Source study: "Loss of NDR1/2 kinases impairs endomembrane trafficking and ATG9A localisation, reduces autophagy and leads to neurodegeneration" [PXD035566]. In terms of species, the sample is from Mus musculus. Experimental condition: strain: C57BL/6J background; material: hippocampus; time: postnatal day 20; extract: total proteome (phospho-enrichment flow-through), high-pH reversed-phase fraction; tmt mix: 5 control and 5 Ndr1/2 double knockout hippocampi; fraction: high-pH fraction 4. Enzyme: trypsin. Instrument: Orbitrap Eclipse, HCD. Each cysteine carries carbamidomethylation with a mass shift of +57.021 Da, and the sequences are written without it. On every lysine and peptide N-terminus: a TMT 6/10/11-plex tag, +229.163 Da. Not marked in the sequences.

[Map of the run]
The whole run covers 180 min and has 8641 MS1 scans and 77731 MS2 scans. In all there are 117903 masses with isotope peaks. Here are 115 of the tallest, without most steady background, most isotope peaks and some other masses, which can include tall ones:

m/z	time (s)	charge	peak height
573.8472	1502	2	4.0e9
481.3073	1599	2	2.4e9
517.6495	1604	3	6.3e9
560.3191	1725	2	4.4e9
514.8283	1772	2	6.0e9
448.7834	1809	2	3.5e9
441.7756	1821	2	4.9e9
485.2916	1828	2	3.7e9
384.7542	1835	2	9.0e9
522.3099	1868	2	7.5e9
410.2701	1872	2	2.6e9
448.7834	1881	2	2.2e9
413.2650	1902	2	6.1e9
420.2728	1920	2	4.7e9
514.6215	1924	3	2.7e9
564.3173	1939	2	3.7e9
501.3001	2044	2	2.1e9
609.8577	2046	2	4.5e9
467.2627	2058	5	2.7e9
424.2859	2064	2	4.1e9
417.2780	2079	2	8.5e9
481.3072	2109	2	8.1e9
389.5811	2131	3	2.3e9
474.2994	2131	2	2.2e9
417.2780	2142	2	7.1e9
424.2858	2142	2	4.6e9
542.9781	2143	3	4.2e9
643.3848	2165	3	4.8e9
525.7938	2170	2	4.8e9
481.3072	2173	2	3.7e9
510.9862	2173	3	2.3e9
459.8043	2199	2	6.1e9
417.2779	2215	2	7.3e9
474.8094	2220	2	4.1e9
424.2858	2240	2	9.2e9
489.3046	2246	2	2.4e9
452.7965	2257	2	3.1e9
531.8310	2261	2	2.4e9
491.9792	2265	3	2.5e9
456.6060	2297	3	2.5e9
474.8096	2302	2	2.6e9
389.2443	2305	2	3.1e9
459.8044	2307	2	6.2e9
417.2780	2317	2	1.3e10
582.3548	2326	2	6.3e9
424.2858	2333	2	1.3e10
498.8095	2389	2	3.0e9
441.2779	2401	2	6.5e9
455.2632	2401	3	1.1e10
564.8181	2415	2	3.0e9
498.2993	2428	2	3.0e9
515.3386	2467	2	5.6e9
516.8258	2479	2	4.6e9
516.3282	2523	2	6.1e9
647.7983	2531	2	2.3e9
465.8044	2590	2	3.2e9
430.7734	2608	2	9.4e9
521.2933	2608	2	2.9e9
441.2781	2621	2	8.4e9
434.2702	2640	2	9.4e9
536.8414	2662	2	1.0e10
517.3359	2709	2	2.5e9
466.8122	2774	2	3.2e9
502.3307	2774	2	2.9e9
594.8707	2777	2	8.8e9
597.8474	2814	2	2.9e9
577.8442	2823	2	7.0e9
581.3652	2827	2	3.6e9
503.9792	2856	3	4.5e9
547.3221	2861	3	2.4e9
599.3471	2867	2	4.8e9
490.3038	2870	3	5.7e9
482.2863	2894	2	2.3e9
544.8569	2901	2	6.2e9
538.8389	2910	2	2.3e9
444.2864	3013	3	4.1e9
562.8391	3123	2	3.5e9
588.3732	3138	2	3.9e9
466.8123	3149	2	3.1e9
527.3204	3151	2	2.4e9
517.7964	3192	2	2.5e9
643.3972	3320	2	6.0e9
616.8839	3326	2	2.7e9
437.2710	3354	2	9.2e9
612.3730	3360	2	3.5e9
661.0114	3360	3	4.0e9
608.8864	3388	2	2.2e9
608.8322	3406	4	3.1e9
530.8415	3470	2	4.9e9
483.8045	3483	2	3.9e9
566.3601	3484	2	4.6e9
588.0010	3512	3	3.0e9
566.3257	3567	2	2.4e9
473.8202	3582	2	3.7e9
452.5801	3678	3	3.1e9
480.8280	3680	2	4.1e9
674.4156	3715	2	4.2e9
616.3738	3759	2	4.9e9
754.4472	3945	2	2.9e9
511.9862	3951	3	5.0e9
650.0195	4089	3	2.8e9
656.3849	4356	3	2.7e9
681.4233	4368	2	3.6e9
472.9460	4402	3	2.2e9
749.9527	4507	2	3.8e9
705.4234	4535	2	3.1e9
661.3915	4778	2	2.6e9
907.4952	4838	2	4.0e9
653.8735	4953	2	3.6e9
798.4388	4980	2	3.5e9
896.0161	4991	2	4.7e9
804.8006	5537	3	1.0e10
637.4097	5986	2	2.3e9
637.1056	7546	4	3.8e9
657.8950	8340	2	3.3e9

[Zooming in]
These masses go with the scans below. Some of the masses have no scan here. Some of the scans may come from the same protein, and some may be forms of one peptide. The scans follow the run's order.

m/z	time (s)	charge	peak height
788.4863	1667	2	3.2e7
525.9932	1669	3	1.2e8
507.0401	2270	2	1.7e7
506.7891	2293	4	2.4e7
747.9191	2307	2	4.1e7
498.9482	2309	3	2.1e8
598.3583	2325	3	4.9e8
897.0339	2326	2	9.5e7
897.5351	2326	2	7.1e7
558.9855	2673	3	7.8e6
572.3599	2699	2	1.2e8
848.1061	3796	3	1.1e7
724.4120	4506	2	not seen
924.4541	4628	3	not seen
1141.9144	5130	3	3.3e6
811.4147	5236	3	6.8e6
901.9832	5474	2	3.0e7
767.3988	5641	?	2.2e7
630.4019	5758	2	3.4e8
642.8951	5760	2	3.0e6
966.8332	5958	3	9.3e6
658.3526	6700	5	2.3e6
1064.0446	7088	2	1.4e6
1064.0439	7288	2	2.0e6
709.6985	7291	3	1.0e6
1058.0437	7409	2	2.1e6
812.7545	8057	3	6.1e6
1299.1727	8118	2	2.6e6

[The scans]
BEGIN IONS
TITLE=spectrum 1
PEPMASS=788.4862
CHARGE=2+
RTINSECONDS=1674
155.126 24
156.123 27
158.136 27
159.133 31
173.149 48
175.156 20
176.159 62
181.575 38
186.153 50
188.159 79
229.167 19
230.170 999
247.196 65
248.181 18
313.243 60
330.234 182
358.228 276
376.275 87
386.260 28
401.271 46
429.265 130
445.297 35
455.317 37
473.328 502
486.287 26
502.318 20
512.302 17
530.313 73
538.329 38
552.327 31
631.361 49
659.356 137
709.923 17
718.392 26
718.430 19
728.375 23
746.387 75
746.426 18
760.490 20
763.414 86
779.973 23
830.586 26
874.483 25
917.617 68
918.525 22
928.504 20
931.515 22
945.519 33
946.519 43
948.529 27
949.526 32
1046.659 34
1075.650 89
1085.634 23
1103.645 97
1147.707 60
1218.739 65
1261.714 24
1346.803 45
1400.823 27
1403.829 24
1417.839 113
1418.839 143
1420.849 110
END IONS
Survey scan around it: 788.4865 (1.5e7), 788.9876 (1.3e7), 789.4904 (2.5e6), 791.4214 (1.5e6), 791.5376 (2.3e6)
Matches: {"QATESKPK": "99%"}
Source protein: Microtubule-associated protein 1B (Map1b, P14873)
Fragment annotation: y1+ (376.28) | y2+ (473.33) | y3+ (830.59) | y4+ (917.62) | y5+ (1046.66) | y6+ (1147.71) | y7+ (1218.74) | b1+ (358.23) | b2+ (429.27) | b3+ (530.31) | b4+ (659.36) | b5+ (746.39) | b6+ (1103.65) | b6++ (552.33) | y2-H2O+ (455.32) | b3-H2O+ (512.30) | b5-H2O+ (728.38) | b6-H2O+ (1085.63) | a1+ (330.23) | a2+ (401.27) | a3+ (502.32) | a4+ (631.36) | a5+ (718.39) | a6+ (1075.65) | precursor-NH3++ (779.97) | int(SK) (445.30) | whole tag (230.17)

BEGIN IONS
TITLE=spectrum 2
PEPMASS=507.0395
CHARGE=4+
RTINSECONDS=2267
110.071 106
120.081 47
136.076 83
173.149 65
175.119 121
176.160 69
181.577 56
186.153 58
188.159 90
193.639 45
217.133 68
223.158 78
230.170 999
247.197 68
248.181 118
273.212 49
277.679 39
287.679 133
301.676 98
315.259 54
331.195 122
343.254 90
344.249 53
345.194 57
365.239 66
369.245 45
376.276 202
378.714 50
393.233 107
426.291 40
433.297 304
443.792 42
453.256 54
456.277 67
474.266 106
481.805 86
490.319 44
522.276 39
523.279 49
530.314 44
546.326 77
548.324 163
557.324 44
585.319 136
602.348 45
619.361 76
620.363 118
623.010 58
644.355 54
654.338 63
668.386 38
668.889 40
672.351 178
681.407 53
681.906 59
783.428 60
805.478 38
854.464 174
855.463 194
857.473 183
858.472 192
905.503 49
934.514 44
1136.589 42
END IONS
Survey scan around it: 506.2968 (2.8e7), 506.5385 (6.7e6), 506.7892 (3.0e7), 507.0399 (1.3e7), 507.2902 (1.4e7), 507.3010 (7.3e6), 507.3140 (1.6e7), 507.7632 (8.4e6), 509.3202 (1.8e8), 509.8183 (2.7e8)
Matches: {"RSESPFEGKN(+0.98)GK at M+1": "90%"}
Source protein: Microtubule-associated protein 1B (Map1b, P14873)
Fragment annotation: y1+ (376.28) | y2+ (433.30) | y3+ (548.32) | y5++ (481.81) | y6++ (546.33) | y8++ (668.39) | b1++ (193.64) | b3+ (602.35) | b3++ (301.68) | b4++ (345.19) | y3-H2O+ (530.31) | b2-NH3+ (456.28) | b3-NH3+ (585.32) | b4-NH3+ (672.35) | imm(F) (120.08) | whole tag (230.17) | y8++ isotope (668.89)

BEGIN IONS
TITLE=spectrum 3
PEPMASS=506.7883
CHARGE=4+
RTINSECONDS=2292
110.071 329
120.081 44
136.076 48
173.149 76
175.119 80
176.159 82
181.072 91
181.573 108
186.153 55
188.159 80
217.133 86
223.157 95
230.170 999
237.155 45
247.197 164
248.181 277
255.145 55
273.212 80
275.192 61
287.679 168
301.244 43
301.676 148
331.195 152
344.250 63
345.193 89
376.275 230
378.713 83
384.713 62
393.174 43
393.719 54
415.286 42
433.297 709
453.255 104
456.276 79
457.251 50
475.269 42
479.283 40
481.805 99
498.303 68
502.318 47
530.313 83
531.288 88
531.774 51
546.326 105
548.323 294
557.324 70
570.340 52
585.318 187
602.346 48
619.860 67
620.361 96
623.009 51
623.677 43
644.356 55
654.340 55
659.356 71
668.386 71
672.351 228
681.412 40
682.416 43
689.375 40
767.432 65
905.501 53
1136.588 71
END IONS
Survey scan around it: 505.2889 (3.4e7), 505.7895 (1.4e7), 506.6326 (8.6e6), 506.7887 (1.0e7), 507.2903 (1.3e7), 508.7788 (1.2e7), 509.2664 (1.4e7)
Matches: {"RSESPFEGKN(+0.98)GK": "99%"}
Source protein: Microtubule-associated protein 1B (Map1b, P14873)
Fragment annotation: y1+ (376.28) | y2+ (433.30) | y3+ (548.32) | y5++ (481.81) | y6++ (546.33) | y7++ (619.86) | y8++ (668.39) | b2++ (237.16) | b3+ (602.35) | b3++ (301.68) | b4+ (689.38) | b4++ (345.19) | b5++ (393.72) | b7++ (531.77) | b10+++ (531.29) | y2-H2O+ (415.29) | y3-H2O+ (530.31) | b2-NH3+ (456.28) | b3-NH3+ (585.32) | b4-NH3+ (672.35) | b5-H2O++ (384.71) | int(EGKN(+0.98)) (659.36) | imm(F) (120.08) | whole tag (230.17) | y7++ isotope (620.36)

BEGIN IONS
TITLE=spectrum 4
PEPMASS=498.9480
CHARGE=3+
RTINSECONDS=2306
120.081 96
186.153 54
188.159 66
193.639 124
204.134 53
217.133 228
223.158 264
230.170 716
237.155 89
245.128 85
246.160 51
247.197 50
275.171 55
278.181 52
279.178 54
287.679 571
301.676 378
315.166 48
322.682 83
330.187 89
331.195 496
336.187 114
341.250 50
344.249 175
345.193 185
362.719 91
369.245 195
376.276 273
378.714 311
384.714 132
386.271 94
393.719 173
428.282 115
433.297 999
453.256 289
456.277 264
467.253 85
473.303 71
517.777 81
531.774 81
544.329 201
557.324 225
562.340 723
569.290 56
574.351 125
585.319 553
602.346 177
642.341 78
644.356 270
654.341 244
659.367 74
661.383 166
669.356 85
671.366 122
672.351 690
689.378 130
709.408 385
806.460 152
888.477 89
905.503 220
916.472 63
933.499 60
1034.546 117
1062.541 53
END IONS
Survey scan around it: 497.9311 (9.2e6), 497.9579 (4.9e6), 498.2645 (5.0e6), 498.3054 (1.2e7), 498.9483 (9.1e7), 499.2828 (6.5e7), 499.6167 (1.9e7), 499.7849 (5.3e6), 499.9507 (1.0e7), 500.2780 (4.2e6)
Relative to scan 3, this peptide measures about 529.30 Da lighter. Shared peaks include scan 3's b3+, b3++, b4+, b4++, b5++, b7++, y1+ and y2+.
Matches: {"RSESPFEGK": "99%"}
Source protein: Microtubule-associated protein 1B (Map1b, P14873)
Fragment annotation: y1+ (376.28) | y2+ (433.30) | y3+ (562.34) | y4+ (709.41) | y5+ (806.46) | b1+ (386.27) | b1++ (193.64) | b2+ (473.30) | b2++ (237.16) | b3+ (602.35) | b3++ (301.68) | b4+ (689.38) | b4++ (345.19) | b5++ (393.72) | b6+ (933.50) | b6++ (467.25) | b7+ (1062.54) | b7++ (531.77) | y3-H2O+ (544.33) | b2-NH3+ (456.28) | b3-NH3+ (585.32) | b4-H2O+ (671.37) | b4-NH3+ (672.35) | b4-H2O++ (336.19) | b5-H2O++ (384.71) | b6-NH3+ (916.47) | a3+ (574.35) | a4+ (661.38) | a6+ (905.50) | a7+ (1034.55) | int(PF-CO) (217.13) | int(PF) (245.13) | imm(F) (120.08) | whole tag (230.17)

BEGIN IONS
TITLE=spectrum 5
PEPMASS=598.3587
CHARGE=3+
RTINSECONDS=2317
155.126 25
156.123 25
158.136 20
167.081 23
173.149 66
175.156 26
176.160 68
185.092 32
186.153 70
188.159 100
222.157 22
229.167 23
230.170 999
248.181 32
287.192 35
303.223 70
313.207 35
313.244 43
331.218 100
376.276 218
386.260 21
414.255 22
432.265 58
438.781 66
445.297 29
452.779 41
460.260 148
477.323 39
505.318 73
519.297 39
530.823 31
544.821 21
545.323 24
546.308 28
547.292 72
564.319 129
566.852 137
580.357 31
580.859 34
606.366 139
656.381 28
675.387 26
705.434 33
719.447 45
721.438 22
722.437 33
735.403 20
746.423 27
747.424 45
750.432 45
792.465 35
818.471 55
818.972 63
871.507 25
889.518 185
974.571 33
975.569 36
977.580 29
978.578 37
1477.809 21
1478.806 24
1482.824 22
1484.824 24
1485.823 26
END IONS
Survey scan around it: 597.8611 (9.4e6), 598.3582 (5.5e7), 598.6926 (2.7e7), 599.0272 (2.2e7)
Matches: {"TESKPSVTEK": "99%"}
Source protein: Microtubule-associated protein 1B (Map1b, P14873)
Fragment annotation: y1+ (376.28) | y2+ (505.32) | y3+ (606.37) | y4+ (705.43) | y5+ (792.47) | y6+ (889.52) | b1+ (331.22) | b2+ (460.26) | b3+ (547.29) | b4++ (452.78) | b6++ (544.82) | y6-H2O+ (871.51) | a1+ (303.22) | a2+ (432.27) | a3+ (519.30) | whole tag (230.17) | b6++ isotope (545.32)

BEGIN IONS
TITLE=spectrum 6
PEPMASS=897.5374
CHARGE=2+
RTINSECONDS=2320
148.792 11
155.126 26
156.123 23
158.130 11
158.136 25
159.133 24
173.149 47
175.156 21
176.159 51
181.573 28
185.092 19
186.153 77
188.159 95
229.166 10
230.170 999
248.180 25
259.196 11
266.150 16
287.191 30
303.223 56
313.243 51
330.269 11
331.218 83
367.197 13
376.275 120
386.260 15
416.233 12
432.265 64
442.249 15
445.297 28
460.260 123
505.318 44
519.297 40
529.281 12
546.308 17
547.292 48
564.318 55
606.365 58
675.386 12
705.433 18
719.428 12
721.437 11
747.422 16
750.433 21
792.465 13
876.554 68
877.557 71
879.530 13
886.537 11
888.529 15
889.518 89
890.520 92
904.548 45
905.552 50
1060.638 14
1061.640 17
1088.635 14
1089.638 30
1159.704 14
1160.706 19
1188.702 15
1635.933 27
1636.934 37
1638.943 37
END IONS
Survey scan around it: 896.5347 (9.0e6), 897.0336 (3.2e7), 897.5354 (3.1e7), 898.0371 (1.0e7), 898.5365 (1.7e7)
Matches: {"TESKPSVTEK at M+1": "99%"}
Source protein: Microtubule-associated protein 1B (Map1b, P14873)
Fragment annotation: y1+ (376.28) | y2+ (505.32) | y3+ (606.37) | y4+ (705.43) | y5+ (792.47) | y6+ (889.52) | b1+ (331.22) | b2+ (460.26) | b3+ (547.29) | b4+ (904.55) | b6+ (1088.64) | b2-H2O+ (442.25) | b3-H2O+ (529.28) | b4-H2O+ (886.54) | a1+ (303.22) | a2+ (432.27) | a3+ (519.30) | a4+ (876.55) | a6+ (1060.64) | whole tag (230.17) | a4+ isotope (877.56) | y6+ isotope (890.52) | b4+ isotope (905.55) | a6+ isotope (1061.64) | b6+ isotope (1089.64)

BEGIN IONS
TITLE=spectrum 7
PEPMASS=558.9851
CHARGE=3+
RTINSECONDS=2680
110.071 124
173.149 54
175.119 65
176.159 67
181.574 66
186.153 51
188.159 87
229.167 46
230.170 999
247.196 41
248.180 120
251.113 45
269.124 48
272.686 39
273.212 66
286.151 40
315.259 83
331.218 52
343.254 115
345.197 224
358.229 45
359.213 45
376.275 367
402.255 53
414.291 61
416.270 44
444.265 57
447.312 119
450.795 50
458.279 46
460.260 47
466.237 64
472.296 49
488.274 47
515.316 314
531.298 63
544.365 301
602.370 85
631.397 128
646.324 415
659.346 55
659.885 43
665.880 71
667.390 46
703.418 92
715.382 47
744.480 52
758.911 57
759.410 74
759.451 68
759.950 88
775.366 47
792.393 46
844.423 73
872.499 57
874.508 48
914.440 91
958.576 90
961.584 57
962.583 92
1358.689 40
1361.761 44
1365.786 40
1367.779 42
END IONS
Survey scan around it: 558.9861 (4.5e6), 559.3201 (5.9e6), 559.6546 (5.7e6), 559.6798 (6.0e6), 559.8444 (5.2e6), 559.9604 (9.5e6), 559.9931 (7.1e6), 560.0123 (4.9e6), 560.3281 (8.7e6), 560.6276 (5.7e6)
Matches: {"DVSDERLSPAK": "99%"}
Source protein: Microtubule-associated protein 1B (Map1b, P14873)
Fragment annotation: y1+ (376.28) | y2+ (447.31) | y3+ (544.37) | y3++ (272.69) | y4+ (631.40) | y5+ (744.48) | y6++ (450.80) | y7++ (515.32) | y10++ (665.88) | b1+ (345.20) | b2+ (444.27) | b3+ (531.30) | b4+ (646.32) | b5+ (775.37) | b6++ (466.24) | b6-NH3+ (914.44) | a2+ (416.27) | whole tag (230.17)

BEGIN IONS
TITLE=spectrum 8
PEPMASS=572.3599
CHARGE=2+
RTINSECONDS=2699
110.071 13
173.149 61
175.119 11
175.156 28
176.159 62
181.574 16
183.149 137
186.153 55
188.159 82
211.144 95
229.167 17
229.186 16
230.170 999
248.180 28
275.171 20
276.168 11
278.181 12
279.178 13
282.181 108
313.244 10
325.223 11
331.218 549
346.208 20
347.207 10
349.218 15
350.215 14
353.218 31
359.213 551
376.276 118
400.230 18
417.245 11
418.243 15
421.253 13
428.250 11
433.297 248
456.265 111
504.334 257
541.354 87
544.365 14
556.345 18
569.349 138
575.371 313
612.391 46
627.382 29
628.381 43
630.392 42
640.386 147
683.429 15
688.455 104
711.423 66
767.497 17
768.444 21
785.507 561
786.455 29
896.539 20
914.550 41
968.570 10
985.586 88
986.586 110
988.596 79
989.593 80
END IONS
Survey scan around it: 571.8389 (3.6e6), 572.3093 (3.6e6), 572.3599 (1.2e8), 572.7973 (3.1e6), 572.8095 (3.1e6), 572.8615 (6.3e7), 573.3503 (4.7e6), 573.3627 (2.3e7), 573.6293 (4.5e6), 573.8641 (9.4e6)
Matches: {"EPLAAGK": "99%"}
Source protein: Microtubule-associated protein 1B (Map1b, P14873)
Fragment annotation: y1+ (376.28) | y2+ (433.30) | y3+ (504.33) | y4+ (575.37) | y5+ (688.46) | y6+ (785.51) | b1+ (359.21) | b2+ (456.27) | b3+ (569.35) | b4+ (640.39) | b5+ (711.42) | b6+ (768.44) | a1+ (331.22) | a3+ (541.35) | a4+ (612.39) | a5+ (683.43) | int(PL-CO) (183.15) | int(PL) (211.14) | int(PLA) (282.18) | int(PLAA) (353.22) | whole tag (230.17)

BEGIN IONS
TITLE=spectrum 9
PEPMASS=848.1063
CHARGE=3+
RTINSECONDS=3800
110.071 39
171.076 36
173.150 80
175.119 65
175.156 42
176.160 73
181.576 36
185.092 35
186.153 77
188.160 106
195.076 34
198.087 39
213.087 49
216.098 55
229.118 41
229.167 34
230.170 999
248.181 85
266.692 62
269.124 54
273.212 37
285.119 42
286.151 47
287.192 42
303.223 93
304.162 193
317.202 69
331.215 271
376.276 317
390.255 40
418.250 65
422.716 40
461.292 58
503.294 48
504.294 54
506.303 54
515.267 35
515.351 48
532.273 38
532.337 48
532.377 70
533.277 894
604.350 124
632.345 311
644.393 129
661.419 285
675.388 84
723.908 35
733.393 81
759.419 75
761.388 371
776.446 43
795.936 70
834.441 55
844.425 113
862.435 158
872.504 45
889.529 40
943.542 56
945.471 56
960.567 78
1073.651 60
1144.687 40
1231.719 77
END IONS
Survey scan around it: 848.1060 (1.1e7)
Matches: {"TSDVETM(+15.99)SSQSALALDERK": "99%"}
Source protein: Microtubule-associated protein 1B (Map1b, P14873)
Fragment annotation: y1+ (376.28) | y2+ (532.38) | y2++ (266.69) | y3+ (661.42) | y4+ (776.45) | y5+ (889.53) | y6+ (960.57) | y7+ (1073.65) | y8+ (1144.69) | y9+ (1231.72) | y11++ (723.91) | b1+ (331.22) | b2+ (418.25) | b3+ (533.28) | b4+ (632.35) | b5+ (761.39) | b6+ (862.44) | y2-NH3+ (515.35) | y3-NH3+ (644.39) | y4-NH3+ (759.42) | y5-NH3+ (872.50) | y6-NH3+ (943.54) | b3-H2O+ (515.27) | b6-H2O+ (844.43) | b7-CH4SO+ (945.47) | a1+ (303.22) | a2+ (390.26) | a4+ (604.35) | a5+ (733.39) | a6+ (834.44) | int(SQ-H2O) (198.09) | int(SQ) (216.10) | int(VE) (229.12) | int(ER) (286.15) | whole tag (230.17)

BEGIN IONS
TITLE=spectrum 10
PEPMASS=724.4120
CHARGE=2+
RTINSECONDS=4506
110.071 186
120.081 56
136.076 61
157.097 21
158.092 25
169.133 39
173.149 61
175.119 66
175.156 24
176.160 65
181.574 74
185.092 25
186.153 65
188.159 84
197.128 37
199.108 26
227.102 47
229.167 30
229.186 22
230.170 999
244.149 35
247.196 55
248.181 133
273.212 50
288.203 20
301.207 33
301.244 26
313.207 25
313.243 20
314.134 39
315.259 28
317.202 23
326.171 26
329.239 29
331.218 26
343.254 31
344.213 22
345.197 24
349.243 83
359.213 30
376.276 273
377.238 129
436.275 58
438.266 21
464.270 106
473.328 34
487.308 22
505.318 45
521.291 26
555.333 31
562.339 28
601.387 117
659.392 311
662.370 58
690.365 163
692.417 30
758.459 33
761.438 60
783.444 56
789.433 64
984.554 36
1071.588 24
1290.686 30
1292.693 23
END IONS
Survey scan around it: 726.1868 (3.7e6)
Matches: {"FSPEVPGQ(+0.98)K": "99%"}
Source protein: Microtubule-associated protein 1B (Map1b, P14873)
Fragment annotation: y1+ (376.28) | y2+ (505.32) | y3+ (562.34) | y4+ (659.39) | y5+ (758.46) | y7+ (984.55) | y8+ (1071.59) | b1+ (377.24) | b2+ (464.27) | b4+ (690.37) | b5+ (789.43) | y2-H2O+ (487.31) | a1+ (349.24) | a2+ (436.28) | a4+ (662.37) | a5+ (761.44) | int(SPE) (314.13) | int(PEV) (326.17) | imm(F) (120.08) | whole tag (230.17)

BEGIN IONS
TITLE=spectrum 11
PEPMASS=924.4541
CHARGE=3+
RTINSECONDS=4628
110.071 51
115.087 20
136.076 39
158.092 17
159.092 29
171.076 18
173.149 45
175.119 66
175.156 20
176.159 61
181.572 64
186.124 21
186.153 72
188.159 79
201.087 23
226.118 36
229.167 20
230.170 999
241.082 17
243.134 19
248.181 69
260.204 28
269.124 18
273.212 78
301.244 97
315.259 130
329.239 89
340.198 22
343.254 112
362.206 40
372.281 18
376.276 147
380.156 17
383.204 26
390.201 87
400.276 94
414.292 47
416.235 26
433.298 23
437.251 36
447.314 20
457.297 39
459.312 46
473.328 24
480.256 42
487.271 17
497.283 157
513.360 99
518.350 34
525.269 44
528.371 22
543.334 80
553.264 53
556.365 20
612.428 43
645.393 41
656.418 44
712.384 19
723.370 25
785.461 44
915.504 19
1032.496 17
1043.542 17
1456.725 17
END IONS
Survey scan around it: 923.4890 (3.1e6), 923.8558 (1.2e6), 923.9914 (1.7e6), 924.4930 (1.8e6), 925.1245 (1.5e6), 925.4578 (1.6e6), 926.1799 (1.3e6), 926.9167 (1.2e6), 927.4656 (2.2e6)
Matches: {"IAELEEERSQGSTSNSDWM(+15.99)K": "80%", "none of these": "20%"}
Source protein: Microtubule-associated protein 1B (Map1b, P14873), if the peptide is right
Fragment annotation: y1+ (376.28) | b1+ (343.25) | b2+ (414.29) | b3+ (543.33) | b4+ (656.42) | b5+ (785.46) | b7+ (1043.54) | y2-CH4SO+ (459.31) | y3-CH4SO+ (645.39) | a1+ (315.26) | imm(W) (159.09) | whole tag (230.17)

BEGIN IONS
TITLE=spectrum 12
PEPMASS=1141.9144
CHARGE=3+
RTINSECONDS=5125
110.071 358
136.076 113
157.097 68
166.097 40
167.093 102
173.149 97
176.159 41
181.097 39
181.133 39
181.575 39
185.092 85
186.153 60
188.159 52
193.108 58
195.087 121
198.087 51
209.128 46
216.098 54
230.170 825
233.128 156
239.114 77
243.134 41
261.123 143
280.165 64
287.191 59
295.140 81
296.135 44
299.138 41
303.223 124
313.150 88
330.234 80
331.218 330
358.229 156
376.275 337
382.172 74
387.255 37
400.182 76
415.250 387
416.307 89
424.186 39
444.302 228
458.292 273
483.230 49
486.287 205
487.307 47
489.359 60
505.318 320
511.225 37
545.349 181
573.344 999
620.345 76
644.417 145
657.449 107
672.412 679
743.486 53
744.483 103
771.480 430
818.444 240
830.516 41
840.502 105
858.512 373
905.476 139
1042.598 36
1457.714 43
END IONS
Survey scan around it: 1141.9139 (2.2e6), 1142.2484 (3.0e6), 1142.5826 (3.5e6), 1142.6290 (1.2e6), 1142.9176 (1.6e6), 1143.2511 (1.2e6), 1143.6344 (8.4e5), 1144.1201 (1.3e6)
Matches: {"TLEVVSPSQSVTGSAGHTPYYQSPTDEK": "90%"}
Source protein: Microtubule-associated protein 1B (Map1b, P14873)
Fragment annotation: y1+ (376.28) | y2+ (505.32) | y3+ (620.35) | y5+ (818.44) | y6+ (905.48) | b1+ (331.22) | b2+ (444.30) | b3+ (573.34) | b4+ (672.41) | b5+ (771.48) | b6+ (858.51) | b8+ (1042.60) | y2-H2O+ (487.31) | b6-H2O+ (840.50) | a1+ (303.22) | a2+ (416.31) | a3+ (545.35) | a4+ (644.42) | a5+ (743.49) | a6+ (830.52) | int(SP-CO) (157.10) | int(GH-CO) (167.09) | int(SP) (185.09) | int(GH) (195.09) | int(SQ-H2O) (198.09) | int(SQ) (216.10) | int(PY-CO) (233.13) | int(HT) (239.11) | int(LE) (243.13) | int(PY) (261.12) | int(PSQ-H2O) (295.14) | int(GHT) (296.14) | int(PSQ) (313.15) | int(SPSQ) (400.18) | int(PYY) (424.19) | imm(H) (110.07) | imm(Y) (136.08) | whole tag (230.17)

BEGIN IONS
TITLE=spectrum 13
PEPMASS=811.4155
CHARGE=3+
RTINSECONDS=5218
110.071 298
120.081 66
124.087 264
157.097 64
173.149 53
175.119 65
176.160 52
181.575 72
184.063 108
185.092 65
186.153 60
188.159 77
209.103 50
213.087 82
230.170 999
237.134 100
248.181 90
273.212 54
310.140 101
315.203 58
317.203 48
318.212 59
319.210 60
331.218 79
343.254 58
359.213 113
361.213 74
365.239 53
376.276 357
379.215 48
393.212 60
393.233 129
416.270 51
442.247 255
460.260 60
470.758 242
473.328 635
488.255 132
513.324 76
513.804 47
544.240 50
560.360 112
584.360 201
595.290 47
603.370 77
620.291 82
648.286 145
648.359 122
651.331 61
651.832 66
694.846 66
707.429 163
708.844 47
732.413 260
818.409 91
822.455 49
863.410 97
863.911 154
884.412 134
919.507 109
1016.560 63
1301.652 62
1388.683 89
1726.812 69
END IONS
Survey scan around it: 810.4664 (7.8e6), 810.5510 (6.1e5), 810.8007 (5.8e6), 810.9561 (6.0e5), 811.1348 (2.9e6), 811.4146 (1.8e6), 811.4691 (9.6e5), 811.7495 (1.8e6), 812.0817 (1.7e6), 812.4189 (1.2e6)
Matches: {"EECPRPMSISPPDFSPK": "99%"}
Source protein: Microtubule-associated protein 1B (Map1b, P14873)
Fragment annotation: y1+ (376.28) | y2+ (473.33) | y3+ (560.36) | y4+ (707.43) | y5+ (822.46) | y6+ (919.51) | y6++ (460.26) | y7+ (1016.56) | b1+ (359.21) | b2+ (488.26) | b3+ (648.29) | b10++ (708.84) | b13++ (863.41) | b5-NH3+ (884.41) | a1+ (331.22) | a3+ (620.29) | int(PPD) (310.14) | int(PPDFS) (544.24) | imm(F) (120.08) | whole tag (230.17) | b13++ isotope (863.91)

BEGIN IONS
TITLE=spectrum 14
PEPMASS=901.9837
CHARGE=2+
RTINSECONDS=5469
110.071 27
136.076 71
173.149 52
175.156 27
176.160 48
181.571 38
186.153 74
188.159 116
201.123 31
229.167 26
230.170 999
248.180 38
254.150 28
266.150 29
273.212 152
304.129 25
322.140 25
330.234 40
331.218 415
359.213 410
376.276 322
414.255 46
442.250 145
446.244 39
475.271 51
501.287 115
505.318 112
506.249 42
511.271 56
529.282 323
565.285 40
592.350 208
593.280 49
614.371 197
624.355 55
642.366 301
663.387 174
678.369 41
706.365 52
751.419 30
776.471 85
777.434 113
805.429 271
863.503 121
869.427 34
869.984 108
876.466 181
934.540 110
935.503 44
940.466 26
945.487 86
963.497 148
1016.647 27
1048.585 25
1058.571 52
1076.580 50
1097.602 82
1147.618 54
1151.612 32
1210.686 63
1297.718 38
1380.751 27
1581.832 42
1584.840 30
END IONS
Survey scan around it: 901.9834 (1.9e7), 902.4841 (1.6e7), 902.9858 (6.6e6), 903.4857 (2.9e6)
Matches: {"EM(+15.99)SLYASLASEK": "99%"}
Source protein: Microtubule-associated protein 1B (Map1b, P14873)
Fragment annotation: y1+ (376.28) | y2+ (505.32) | y3+ (592.35) | y4+ (663.39) | y5+ (776.47) | y6+ (863.50) | y7+ (934.54) | y8+ (1097.60) | y9+ (1210.69) | y10+ (1297.72) | b1+ (359.21) | b2+ (506.25) | b3+ (593.28) | b4+ (706.37) | b5+ (869.43) | b6+ (940.47) | y11-CH4SO+ (1380.75) | b2-CH4SO+ (442.25) | b3-CH4SO+ (529.28) | b4-CH4SO+ (642.37) | b5-CH4SO+ (805.43) | b6-CH4SO+ (876.47) | b7-CH4SO+ (963.50) | b8-CH4SO+ (1076.58) | b9-CH4SO+ (1147.62) | a1+ (331.22) | a3+ (565.29) | a4+ (678.37) | precursor-CH4SO++ (869.98) | int(YAS-H2O) (304.13) | int(YAS) (322.14) | imm(Y) (136.08) | whole tag (230.17)

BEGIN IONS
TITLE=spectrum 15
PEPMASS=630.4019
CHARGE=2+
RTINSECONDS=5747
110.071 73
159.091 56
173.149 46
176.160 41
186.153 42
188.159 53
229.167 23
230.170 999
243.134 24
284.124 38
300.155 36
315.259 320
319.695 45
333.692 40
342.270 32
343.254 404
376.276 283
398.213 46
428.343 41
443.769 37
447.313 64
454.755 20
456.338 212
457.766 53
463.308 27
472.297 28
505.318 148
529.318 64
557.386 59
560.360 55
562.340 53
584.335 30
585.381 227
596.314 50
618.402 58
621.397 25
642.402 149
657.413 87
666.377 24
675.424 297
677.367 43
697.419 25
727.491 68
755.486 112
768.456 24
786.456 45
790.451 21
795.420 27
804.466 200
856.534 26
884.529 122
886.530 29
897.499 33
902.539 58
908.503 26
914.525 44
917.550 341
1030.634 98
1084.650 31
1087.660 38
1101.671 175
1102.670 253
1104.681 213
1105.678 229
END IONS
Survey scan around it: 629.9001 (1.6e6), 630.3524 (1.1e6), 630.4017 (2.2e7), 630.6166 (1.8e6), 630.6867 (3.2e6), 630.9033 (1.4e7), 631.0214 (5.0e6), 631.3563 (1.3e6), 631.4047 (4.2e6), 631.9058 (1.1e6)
Matches: {"ILEGLEK": "95%"}
Source protein: Microtubule-associated protein 1B (Map1b, P14873) (or a close relative)
Fragment annotation: y1+ (376.28) | y2+ (505.32) | y3+ (618.40) | y4+ (675.42) | y5+ (804.47) | y6+ (917.55) | b1+ (343.25) | b2+ (456.34) | b3+ (585.38) | b4+ (642.40) | b5+ (755.49) | b6+ (884.53) | y4-H2O+ (657.41) | y5-H2O+ (786.46) | a1+ (315.26) | a2+ (428.34) | a3+ (557.39) | a5+ (727.49) | a6+ (856.53) | precursor-H2O++ (621.40) | int(LE) (243.13) | int(LEG) (300.16) | whole tag (230.17)
Likely co-fragmented peptide: SRQLAEWLDDAK, charge 3, m/z 630.69; its peaks: y2+ (447.31) | y3+ (562.34) | y4+ (677.37) | y5+ (790.45) | b6+ (914.53)

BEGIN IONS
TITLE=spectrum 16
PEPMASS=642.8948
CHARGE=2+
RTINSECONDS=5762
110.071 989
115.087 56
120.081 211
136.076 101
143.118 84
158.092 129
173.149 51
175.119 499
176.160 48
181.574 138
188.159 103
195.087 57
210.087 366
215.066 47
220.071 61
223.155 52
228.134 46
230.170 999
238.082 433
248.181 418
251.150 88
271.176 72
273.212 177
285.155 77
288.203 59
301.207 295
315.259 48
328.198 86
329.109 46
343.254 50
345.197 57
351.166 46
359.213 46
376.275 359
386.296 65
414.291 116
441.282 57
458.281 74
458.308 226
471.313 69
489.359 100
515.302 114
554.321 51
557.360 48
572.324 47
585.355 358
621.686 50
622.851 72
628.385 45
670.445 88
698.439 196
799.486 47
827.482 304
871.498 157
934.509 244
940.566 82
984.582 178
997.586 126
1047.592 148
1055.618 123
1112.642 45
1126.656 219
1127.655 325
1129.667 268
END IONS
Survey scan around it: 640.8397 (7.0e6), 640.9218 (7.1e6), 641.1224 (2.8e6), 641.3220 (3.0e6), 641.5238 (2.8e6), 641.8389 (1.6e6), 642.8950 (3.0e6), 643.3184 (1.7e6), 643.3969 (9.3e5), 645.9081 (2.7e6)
Matches: {"AIGNIELGIR": "99%"}
Source protein: Microtubule-associated protein 1B (Map1b, P14873)
Fragment annotation: y1+ (175.12) | y2+ (288.20) | y4+ (458.31) | y8+ (871.50) | y9+ (984.58) | b1+ (301.21) | b2+ (414.29) | b3+ (471.31) | b4+ (585.36) | b5+ (698.44) | b6+ (827.48) | b7+ (940.57) | b8+ (997.59) | y1-NH3+ (158.09) | y2-NH3+ (271.18) | y3-NH3+ (328.20) | y4-NH3+ (441.28) | a1+ (273.21) | a2+ (386.30) | a4+ (557.36) | a5+ (670.45) | a6+ (799.49) | int(IGN) (285.16) | whole tag (230.17)

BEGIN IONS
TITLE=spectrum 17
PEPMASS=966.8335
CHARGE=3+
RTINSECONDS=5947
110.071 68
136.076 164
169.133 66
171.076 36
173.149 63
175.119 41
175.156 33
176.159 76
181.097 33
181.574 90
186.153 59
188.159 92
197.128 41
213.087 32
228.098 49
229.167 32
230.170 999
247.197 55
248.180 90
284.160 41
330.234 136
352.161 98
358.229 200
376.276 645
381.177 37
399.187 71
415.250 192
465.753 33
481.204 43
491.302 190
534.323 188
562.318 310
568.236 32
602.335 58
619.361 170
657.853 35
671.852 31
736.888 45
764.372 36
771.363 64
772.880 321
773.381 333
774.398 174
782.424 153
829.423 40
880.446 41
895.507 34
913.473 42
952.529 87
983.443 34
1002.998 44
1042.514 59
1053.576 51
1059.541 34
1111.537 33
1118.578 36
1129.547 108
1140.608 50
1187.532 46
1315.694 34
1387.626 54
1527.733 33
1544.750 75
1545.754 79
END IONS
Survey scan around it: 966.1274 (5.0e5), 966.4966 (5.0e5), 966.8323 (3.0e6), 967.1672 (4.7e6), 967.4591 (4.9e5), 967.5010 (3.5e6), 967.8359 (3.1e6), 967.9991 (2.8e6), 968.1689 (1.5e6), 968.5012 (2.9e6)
Matches: {"QGFPDRESPVSDLTSTGLYQDK": "99%"}
Source protein: Microtubule-associated protein 1B (Map1b, P14873)
Fragment annotation: y1+ (376.28) | y2+ (491.30) | y3+ (619.36) | y4+ (782.42) | y5+ (895.51) | y6+ (952.53) | y7+ (1053.58) | y8+ (1140.61) | b1+ (358.23) | b2+ (415.25) | b3+ (562.32) | b5+ (774.40) | b6++ (465.75) | b7+ (1059.54) | b10++ (671.85) | b12+ (1544.75) | b12++ (772.88) | b13++ (829.42) | y3-NH3+ (602.34) | b6-NH3+ (913.47) | b7-NH3+ (1042.51) | b8-NH3+ (1129.55) | b12-NH3+ (1527.73) | b12-NH3++ (764.37) | a1+ (330.23) | a3+ (534.32) | int(PV-CO) (169.13) | int(PV) (197.13) | int(PD) (213.09) | int(SPV) (284.16) | int(PVSD) (399.19) | imm(Y) (136.08) | whole tag (230.17) | b12++ isotope (773.38) | b12+ isotope (1545.75)

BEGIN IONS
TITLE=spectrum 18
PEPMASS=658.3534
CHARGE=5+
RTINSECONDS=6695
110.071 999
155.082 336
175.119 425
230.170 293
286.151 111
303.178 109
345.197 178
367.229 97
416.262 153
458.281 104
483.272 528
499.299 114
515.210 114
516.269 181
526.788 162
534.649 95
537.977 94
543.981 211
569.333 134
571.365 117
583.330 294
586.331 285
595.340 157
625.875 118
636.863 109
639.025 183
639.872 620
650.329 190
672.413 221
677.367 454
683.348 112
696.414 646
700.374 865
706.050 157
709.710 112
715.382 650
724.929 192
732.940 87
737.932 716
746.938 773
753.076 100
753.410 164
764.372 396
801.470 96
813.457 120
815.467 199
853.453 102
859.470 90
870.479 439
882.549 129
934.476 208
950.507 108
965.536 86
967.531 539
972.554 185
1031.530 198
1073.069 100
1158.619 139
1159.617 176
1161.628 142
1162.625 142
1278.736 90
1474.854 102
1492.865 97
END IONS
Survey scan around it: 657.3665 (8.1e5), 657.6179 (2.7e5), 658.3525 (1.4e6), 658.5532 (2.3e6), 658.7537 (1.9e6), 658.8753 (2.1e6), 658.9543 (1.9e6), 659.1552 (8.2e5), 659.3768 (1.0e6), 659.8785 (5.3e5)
Matches: {"HLDRVDSILLTHIGDDNLPGINSM(+15.99)LQR": "99%"}
Source protein: Microtubule-associated protein 1B (Map1b, P14873)
Fragment annotation: y1+ (175.12) | y2+ (303.18) | y3+ (416.26) | y5+ (650.33) | y6+ (764.37) | y8+ (934.48) | y9+ (1031.53) | y9++ (516.27) | b1+ (367.23) | b3+ (595.34) | b6+ (965.54) | b6++ (483.27) | b7++ (526.79) | b8++ (583.33) | b9+ (1278.74) | b9++ (639.87) | b10++ (696.41) | b11+ (1492.87) | b11++ (746.94) | b12++ (815.47) | b12+++ (543.98) | b15+++ (639.03) | b16+++ (677.37) | b17+++ (715.38) | b18+++ (753.08) | y2-NH3+ (286.15) | y4-CH4SO+ (499.30) | y5-CH4SO+ (586.33) | y6-CH4SO+ (700.37) | y7-CH4SO+ (813.46) | y8-CH4SO+ (870.48) | y9-CH4SO+ (967.53) | b11-H2O+ (1474.85) | b11-H2O++ (737.93) | int(PG) (155.08) | imm(H) (110.07) | whole tag (230.17) | b18+++ isotope (753.41)
Likely co-fragmented peptide: DLLTPLMER, charge 2, m/z 658.87; its peaks: b2+ (458.28) | b3+ (571.37) | b4+ (672.41) | y7+ (859.47) | b6+ (882.55) | y8+ (972.55)

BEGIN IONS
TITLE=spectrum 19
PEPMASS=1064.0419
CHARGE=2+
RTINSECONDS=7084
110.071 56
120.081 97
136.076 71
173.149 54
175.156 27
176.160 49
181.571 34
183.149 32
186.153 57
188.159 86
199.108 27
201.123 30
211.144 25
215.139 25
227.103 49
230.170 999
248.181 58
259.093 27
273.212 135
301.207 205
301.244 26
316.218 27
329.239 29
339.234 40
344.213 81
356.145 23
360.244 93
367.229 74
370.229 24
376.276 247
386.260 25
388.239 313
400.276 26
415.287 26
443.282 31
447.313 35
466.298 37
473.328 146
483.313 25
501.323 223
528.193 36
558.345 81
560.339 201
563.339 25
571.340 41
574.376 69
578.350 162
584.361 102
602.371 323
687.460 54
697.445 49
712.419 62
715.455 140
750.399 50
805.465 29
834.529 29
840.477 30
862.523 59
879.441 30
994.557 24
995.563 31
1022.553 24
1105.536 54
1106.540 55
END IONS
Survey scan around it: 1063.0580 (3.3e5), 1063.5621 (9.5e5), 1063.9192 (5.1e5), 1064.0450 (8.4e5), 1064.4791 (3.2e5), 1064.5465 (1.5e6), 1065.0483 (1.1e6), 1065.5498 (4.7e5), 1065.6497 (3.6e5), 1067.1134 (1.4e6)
Matches: {"ASLTLFCPEEGDW(+15.99)K": "90%"}
Source protein: Microtubule-associated protein 1B (Map1b, P14873)
Fragment annotation: y1+ (376.28) | y2+ (578.35) | y4+ (750.40) | y5+ (879.44) | y7+ (1105.54) | b1+ (301.21) | b2+ (388.24) | b3+ (501.32) | b4+ (602.37) | b5+ (715.46) | b6+ (862.52) | b7+ (1022.55) | y2-H2O+ (560.34) | b2-H2O+ (370.23) | b3-H2O+ (483.31) | b4-H2O+ (584.36) | b5-H2O+ (697.45) | a1+ (273.21) | a2+ (360.24) | a3+ (473.33) | a4+ (574.38) | a5+ (687.46) | a6+ (834.53) | a7+ (994.56) | int(PE-CO) (199.11) | int(SL) (201.12) | int(LT) (215.14) | int(PE) (227.10) | int(EE) (259.09) | int(PEE) (356.15) | int(PEEGD) (528.19) | imm(F) (120.08) | whole tag (230.17) | y7+ isotope (1106.54)

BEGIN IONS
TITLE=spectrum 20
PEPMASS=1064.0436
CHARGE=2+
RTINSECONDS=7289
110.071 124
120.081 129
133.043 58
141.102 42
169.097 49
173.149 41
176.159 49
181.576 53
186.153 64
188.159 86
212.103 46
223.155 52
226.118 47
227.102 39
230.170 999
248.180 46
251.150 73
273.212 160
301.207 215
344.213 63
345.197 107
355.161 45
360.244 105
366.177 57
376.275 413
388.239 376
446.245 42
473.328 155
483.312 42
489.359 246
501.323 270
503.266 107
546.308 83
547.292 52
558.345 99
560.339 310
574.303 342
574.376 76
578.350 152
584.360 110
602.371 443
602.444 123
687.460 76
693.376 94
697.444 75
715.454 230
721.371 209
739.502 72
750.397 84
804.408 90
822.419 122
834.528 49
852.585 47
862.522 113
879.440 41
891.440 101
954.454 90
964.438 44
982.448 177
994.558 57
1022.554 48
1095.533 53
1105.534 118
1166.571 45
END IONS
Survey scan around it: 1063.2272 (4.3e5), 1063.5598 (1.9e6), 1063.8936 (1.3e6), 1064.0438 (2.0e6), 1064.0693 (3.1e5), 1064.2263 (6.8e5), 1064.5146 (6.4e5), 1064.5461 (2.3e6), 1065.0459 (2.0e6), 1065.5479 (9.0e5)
The same precursor as scan 19, but 3 min later. Recurring here: that scan's b5+, b6+, b7+, y1+, y2+, y4+, y5+ and y7+.
Matches: {"ASLTLFCPEEGDW(+15.99)K": "90%"}
Source protein: Microtubule-associated protein 1B (Map1b, P14873)
Fragment annotation: y1+ (376.28) | y2+ (578.35) | y3+ (693.38) | y4+ (750.40) | y5+ (879.44) | y7+ (1105.53) | b1+ (301.21) | b2+ (388.24) | b3+ (501.32) | b4+ (602.37) | b5+ (715.45) | b6+ (862.52) | b7+ (1022.55) | y2-H2O+ (560.34) | b3-H2O+ (483.31) | b4-H2O+ (584.36) | b5-H2O+ (697.44) | a1+ (273.21) | a2+ (360.24) | a3+ (473.33) | a4+ (574.38) | a5+ (687.46) | a6+ (834.53) | a7+ (994.56) | int(PE) (227.10) | imm(F) (120.08) | imm(C(cam)) (133.04) | whole tag (230.17)

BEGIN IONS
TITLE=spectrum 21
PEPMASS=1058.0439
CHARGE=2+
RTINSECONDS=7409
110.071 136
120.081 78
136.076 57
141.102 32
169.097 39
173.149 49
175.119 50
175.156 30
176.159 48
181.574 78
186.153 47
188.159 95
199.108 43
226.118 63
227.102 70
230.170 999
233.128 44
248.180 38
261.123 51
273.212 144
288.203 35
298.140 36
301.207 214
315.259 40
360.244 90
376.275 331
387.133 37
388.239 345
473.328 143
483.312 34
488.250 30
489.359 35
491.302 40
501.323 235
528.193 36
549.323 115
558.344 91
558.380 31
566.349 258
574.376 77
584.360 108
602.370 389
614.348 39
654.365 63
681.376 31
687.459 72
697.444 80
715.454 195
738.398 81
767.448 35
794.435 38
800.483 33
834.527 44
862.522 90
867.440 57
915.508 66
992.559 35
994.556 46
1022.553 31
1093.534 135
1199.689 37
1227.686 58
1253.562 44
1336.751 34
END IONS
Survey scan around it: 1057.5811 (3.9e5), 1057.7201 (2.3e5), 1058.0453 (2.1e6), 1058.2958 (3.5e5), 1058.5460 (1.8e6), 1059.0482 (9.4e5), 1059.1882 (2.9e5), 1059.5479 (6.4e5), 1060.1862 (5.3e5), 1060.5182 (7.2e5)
Compared with scan 19, the neutral mass is about 12.00 Da lighter. Shared peaks include scan 19's b1+, b2+, b3+, b4+, b5+, b6+, b7+ and y1+. Shifted by that mass: scan 19's y2+ to 566.35, y4+ to 738.40, y5+ to 867.44, y7+ to 1093.53.
Matches: {"ASLTLFCPEEGDW(+3.99)K": "90%"}
Source protein: Microtubule-associated protein 1B (Map1b, P14873)
Fragment annotation: y1+ (376.28) | y2+ (566.35) | y3+ (681.38) | y4+ (738.40) | y5+ (867.44) | y7+ (1093.53) | y8+ (1253.56) | b1+ (301.21) | b2+ (388.24) | b3+ (501.32) | b4+ (602.37) | b5+ (715.45) | b6+ (862.52) | b7+ (1022.55) | y2-NH3+ (549.32) | b3-H2O+ (483.31) | b4-H2O+ (584.36) | b5-H2O+ (697.44) | a1+ (273.21) | a2+ (360.24) | a3+ (473.33) | a4+ (574.38) | a5+ (687.46) | a6+ (834.53) | a7+ (994.56) | int(PE-CO) (199.11) | int(PE) (227.10) | int(CPE) (387.13) | int(PEEGD) (528.19) | imm(F) (120.08) | whole tag (230.17)

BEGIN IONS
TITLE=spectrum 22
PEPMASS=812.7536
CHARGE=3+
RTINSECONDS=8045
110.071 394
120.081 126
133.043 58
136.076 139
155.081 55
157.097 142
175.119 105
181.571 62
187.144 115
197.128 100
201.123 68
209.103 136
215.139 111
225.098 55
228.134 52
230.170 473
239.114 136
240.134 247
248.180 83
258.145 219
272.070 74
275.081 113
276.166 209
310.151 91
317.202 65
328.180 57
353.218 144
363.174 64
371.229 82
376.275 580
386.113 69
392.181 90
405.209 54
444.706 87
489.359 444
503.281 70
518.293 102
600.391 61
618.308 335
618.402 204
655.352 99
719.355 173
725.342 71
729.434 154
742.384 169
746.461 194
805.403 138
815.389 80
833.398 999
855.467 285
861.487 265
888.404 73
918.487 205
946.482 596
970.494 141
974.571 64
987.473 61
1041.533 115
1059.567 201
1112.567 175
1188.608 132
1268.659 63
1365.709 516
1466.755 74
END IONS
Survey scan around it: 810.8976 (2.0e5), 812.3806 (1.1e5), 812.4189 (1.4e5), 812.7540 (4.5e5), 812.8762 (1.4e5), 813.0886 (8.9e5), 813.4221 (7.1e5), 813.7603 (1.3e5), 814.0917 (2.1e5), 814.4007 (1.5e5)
Matches: {"SWDTNLIECNLDQELK": "99%"}
Source protein: Microtubule-associated protein 1B (Map1b, P14873)
Fragment annotation: y1+ (376.28) | y2+ (489.36) | y3+ (618.40) | y4+ (746.46) | y5+ (861.49) | y6+ (974.57) | b1+ (317.20) | b2+ (503.28) | b3+ (618.31) | b4+ (719.36) | b5+ (833.40) | b6+ (946.48) | b7+ (1059.57) | b8+ (1188.61) | y3-H2O+ (600.39) | y4-NH3+ (729.43) | b5-H2O+ (815.39) | a5+ (805.40) | a6+ (918.49) | int(NL) (228.13) | int(CN) (275.08) | imm(C(cam)) (133.04) | whole tag (230.17)

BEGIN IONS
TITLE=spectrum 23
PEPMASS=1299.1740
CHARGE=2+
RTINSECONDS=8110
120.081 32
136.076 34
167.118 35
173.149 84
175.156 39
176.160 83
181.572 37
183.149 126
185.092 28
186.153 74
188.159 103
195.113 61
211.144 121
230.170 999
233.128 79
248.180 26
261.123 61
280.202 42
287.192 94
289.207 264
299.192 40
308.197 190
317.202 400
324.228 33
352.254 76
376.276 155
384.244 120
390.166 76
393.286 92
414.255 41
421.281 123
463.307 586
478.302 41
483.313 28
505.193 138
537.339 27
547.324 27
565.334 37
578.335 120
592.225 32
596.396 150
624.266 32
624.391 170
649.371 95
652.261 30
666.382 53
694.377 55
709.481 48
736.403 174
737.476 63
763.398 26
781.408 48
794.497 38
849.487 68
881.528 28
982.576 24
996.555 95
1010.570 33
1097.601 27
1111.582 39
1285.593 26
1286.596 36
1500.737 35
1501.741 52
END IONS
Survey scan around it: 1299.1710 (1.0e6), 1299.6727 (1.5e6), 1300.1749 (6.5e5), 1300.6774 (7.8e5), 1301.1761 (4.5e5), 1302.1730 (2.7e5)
Matches: {"SPPLLGSESPYEDFLSADSK": "99%"}
Source protein: Microtubule-associated protein 1B (Map1b, P14873)
Fragment annotation: y1+ (376.28) | y2+ (463.31) | y3+ (578.34) | y4+ (649.37) | y5+ (736.40) | y6+ (849.49) | y7+ (996.56) | y8+ (1111.58) | y11+ (1500.74) | b1+ (317.20) | b2+ (414.26) | b4+ (624.39) | b5+ (737.48) | b6+ (794.50) | b7+ (881.53) | b8+ (1010.57) | b9+ (1097.60) | a1+ (289.21) | a3+ (483.31) | a4+ (596.40) | a5+ (709.48) | a8+ (982.58) | int(PP-CO) (167.12) | int(PL-CO) (183.15) | int(SP) (185.09) | int(PP) (195.11) | int(PL) (211.14) | int(PY-CO) (233.13) | int(PY) (261.12) | int(PPL) (308.20) | int(PLL) (324.23) | int(PYE) (390.17) | int(PPLL) (421.28) | int(PPLLG) (478.30) | int(PYED) (505.19) | int(PPLLGS) (565.33) | int(PYEDF) (652.26) | imm(F) (120.08) | imm(Y) (136.08) | whole tag (230.17) | y11+ isotope (1501.74)

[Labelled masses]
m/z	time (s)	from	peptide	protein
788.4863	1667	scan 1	QATESKPK	Map1b
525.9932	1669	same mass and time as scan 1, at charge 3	QATESKPK	Map1b
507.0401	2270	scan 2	RSESPFEGKN(+0.98)GK at M+1	Map1b
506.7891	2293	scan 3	RSESPFEGKN(+0.98)GK	Map1b
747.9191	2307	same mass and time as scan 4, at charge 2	RSESPFEGK	Map1b
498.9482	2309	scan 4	RSESPFEGK	Map1b
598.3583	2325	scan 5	TESKPSVTEK	Map1b
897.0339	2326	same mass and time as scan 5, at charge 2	TESKPSVTEK	Map1b
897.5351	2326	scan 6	TESKPSVTEK at M+1	Map1b
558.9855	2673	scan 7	DVSDERLSPAK	Map1b
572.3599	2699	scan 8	EPLAAGK	Map1b
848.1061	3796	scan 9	TSDVETM(+15.99)SSQSALALDERK	Map1b
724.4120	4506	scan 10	FSPEVPGQ(+0.98)K	Map1b
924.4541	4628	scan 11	IAELEEERSQGSTSNSDWM(+15.99)K (uncertain)	Map1b, if the peptide is right
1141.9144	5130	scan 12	TLEVVSPSQSVTGSAGHTPYYQSPTDEK	Map1b
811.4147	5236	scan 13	EECPRPMSISPPDFSPK	Map1b
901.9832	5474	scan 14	EM(+15.99)SLYASLASEK	Map1b
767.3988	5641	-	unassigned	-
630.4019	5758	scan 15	ILEGLEK	Map1b (or a close relative)
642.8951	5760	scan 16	AIGNIELGIR	Map1b
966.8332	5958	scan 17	QGFPDRESPVSDLTSTGLYQDK	Map1b
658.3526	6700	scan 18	HLDRVDSILLTHIGDDNLPGINSM(+15.99)LQR	Map1b
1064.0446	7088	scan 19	ASLTLFCPEEGDW(+15.99)K	Map1b
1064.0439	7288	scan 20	ASLTLFCPEEGDW(+15.99)K	Map1b
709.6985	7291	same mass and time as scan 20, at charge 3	ASLTLFCPEEGDW(+15.99)K	Map1b
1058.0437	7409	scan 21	ASLTLFCPEEGDW(+3.99)K	Map1b
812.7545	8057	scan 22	SWDTNLIECNLDQELK	Map1b
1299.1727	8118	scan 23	SPPLLGSESPYEDFLSADSK	Map1b

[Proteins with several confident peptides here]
- Scans 1, 2, 3, 4, 5, 6, 7, 8, 9, 10, 12, 13, 14, 15, 16, 17, 18, 19, 20, 21, 22 and 23: 18 peptides of Microtubule-associated protein 1B (Map1b, P14873). These scans cover residues 55-80, 90-98, 184-197, 300-326, 498-504, 596-605, 624-631, 766-772, 1240-1250, 1312-1339, 1395-1414, 1419-1452, 1473-1491, 1607-1623 and 1754-1765 of its 2464 residues. 1 of the peptides could also come from a close relative. Scan 11 may belong here too.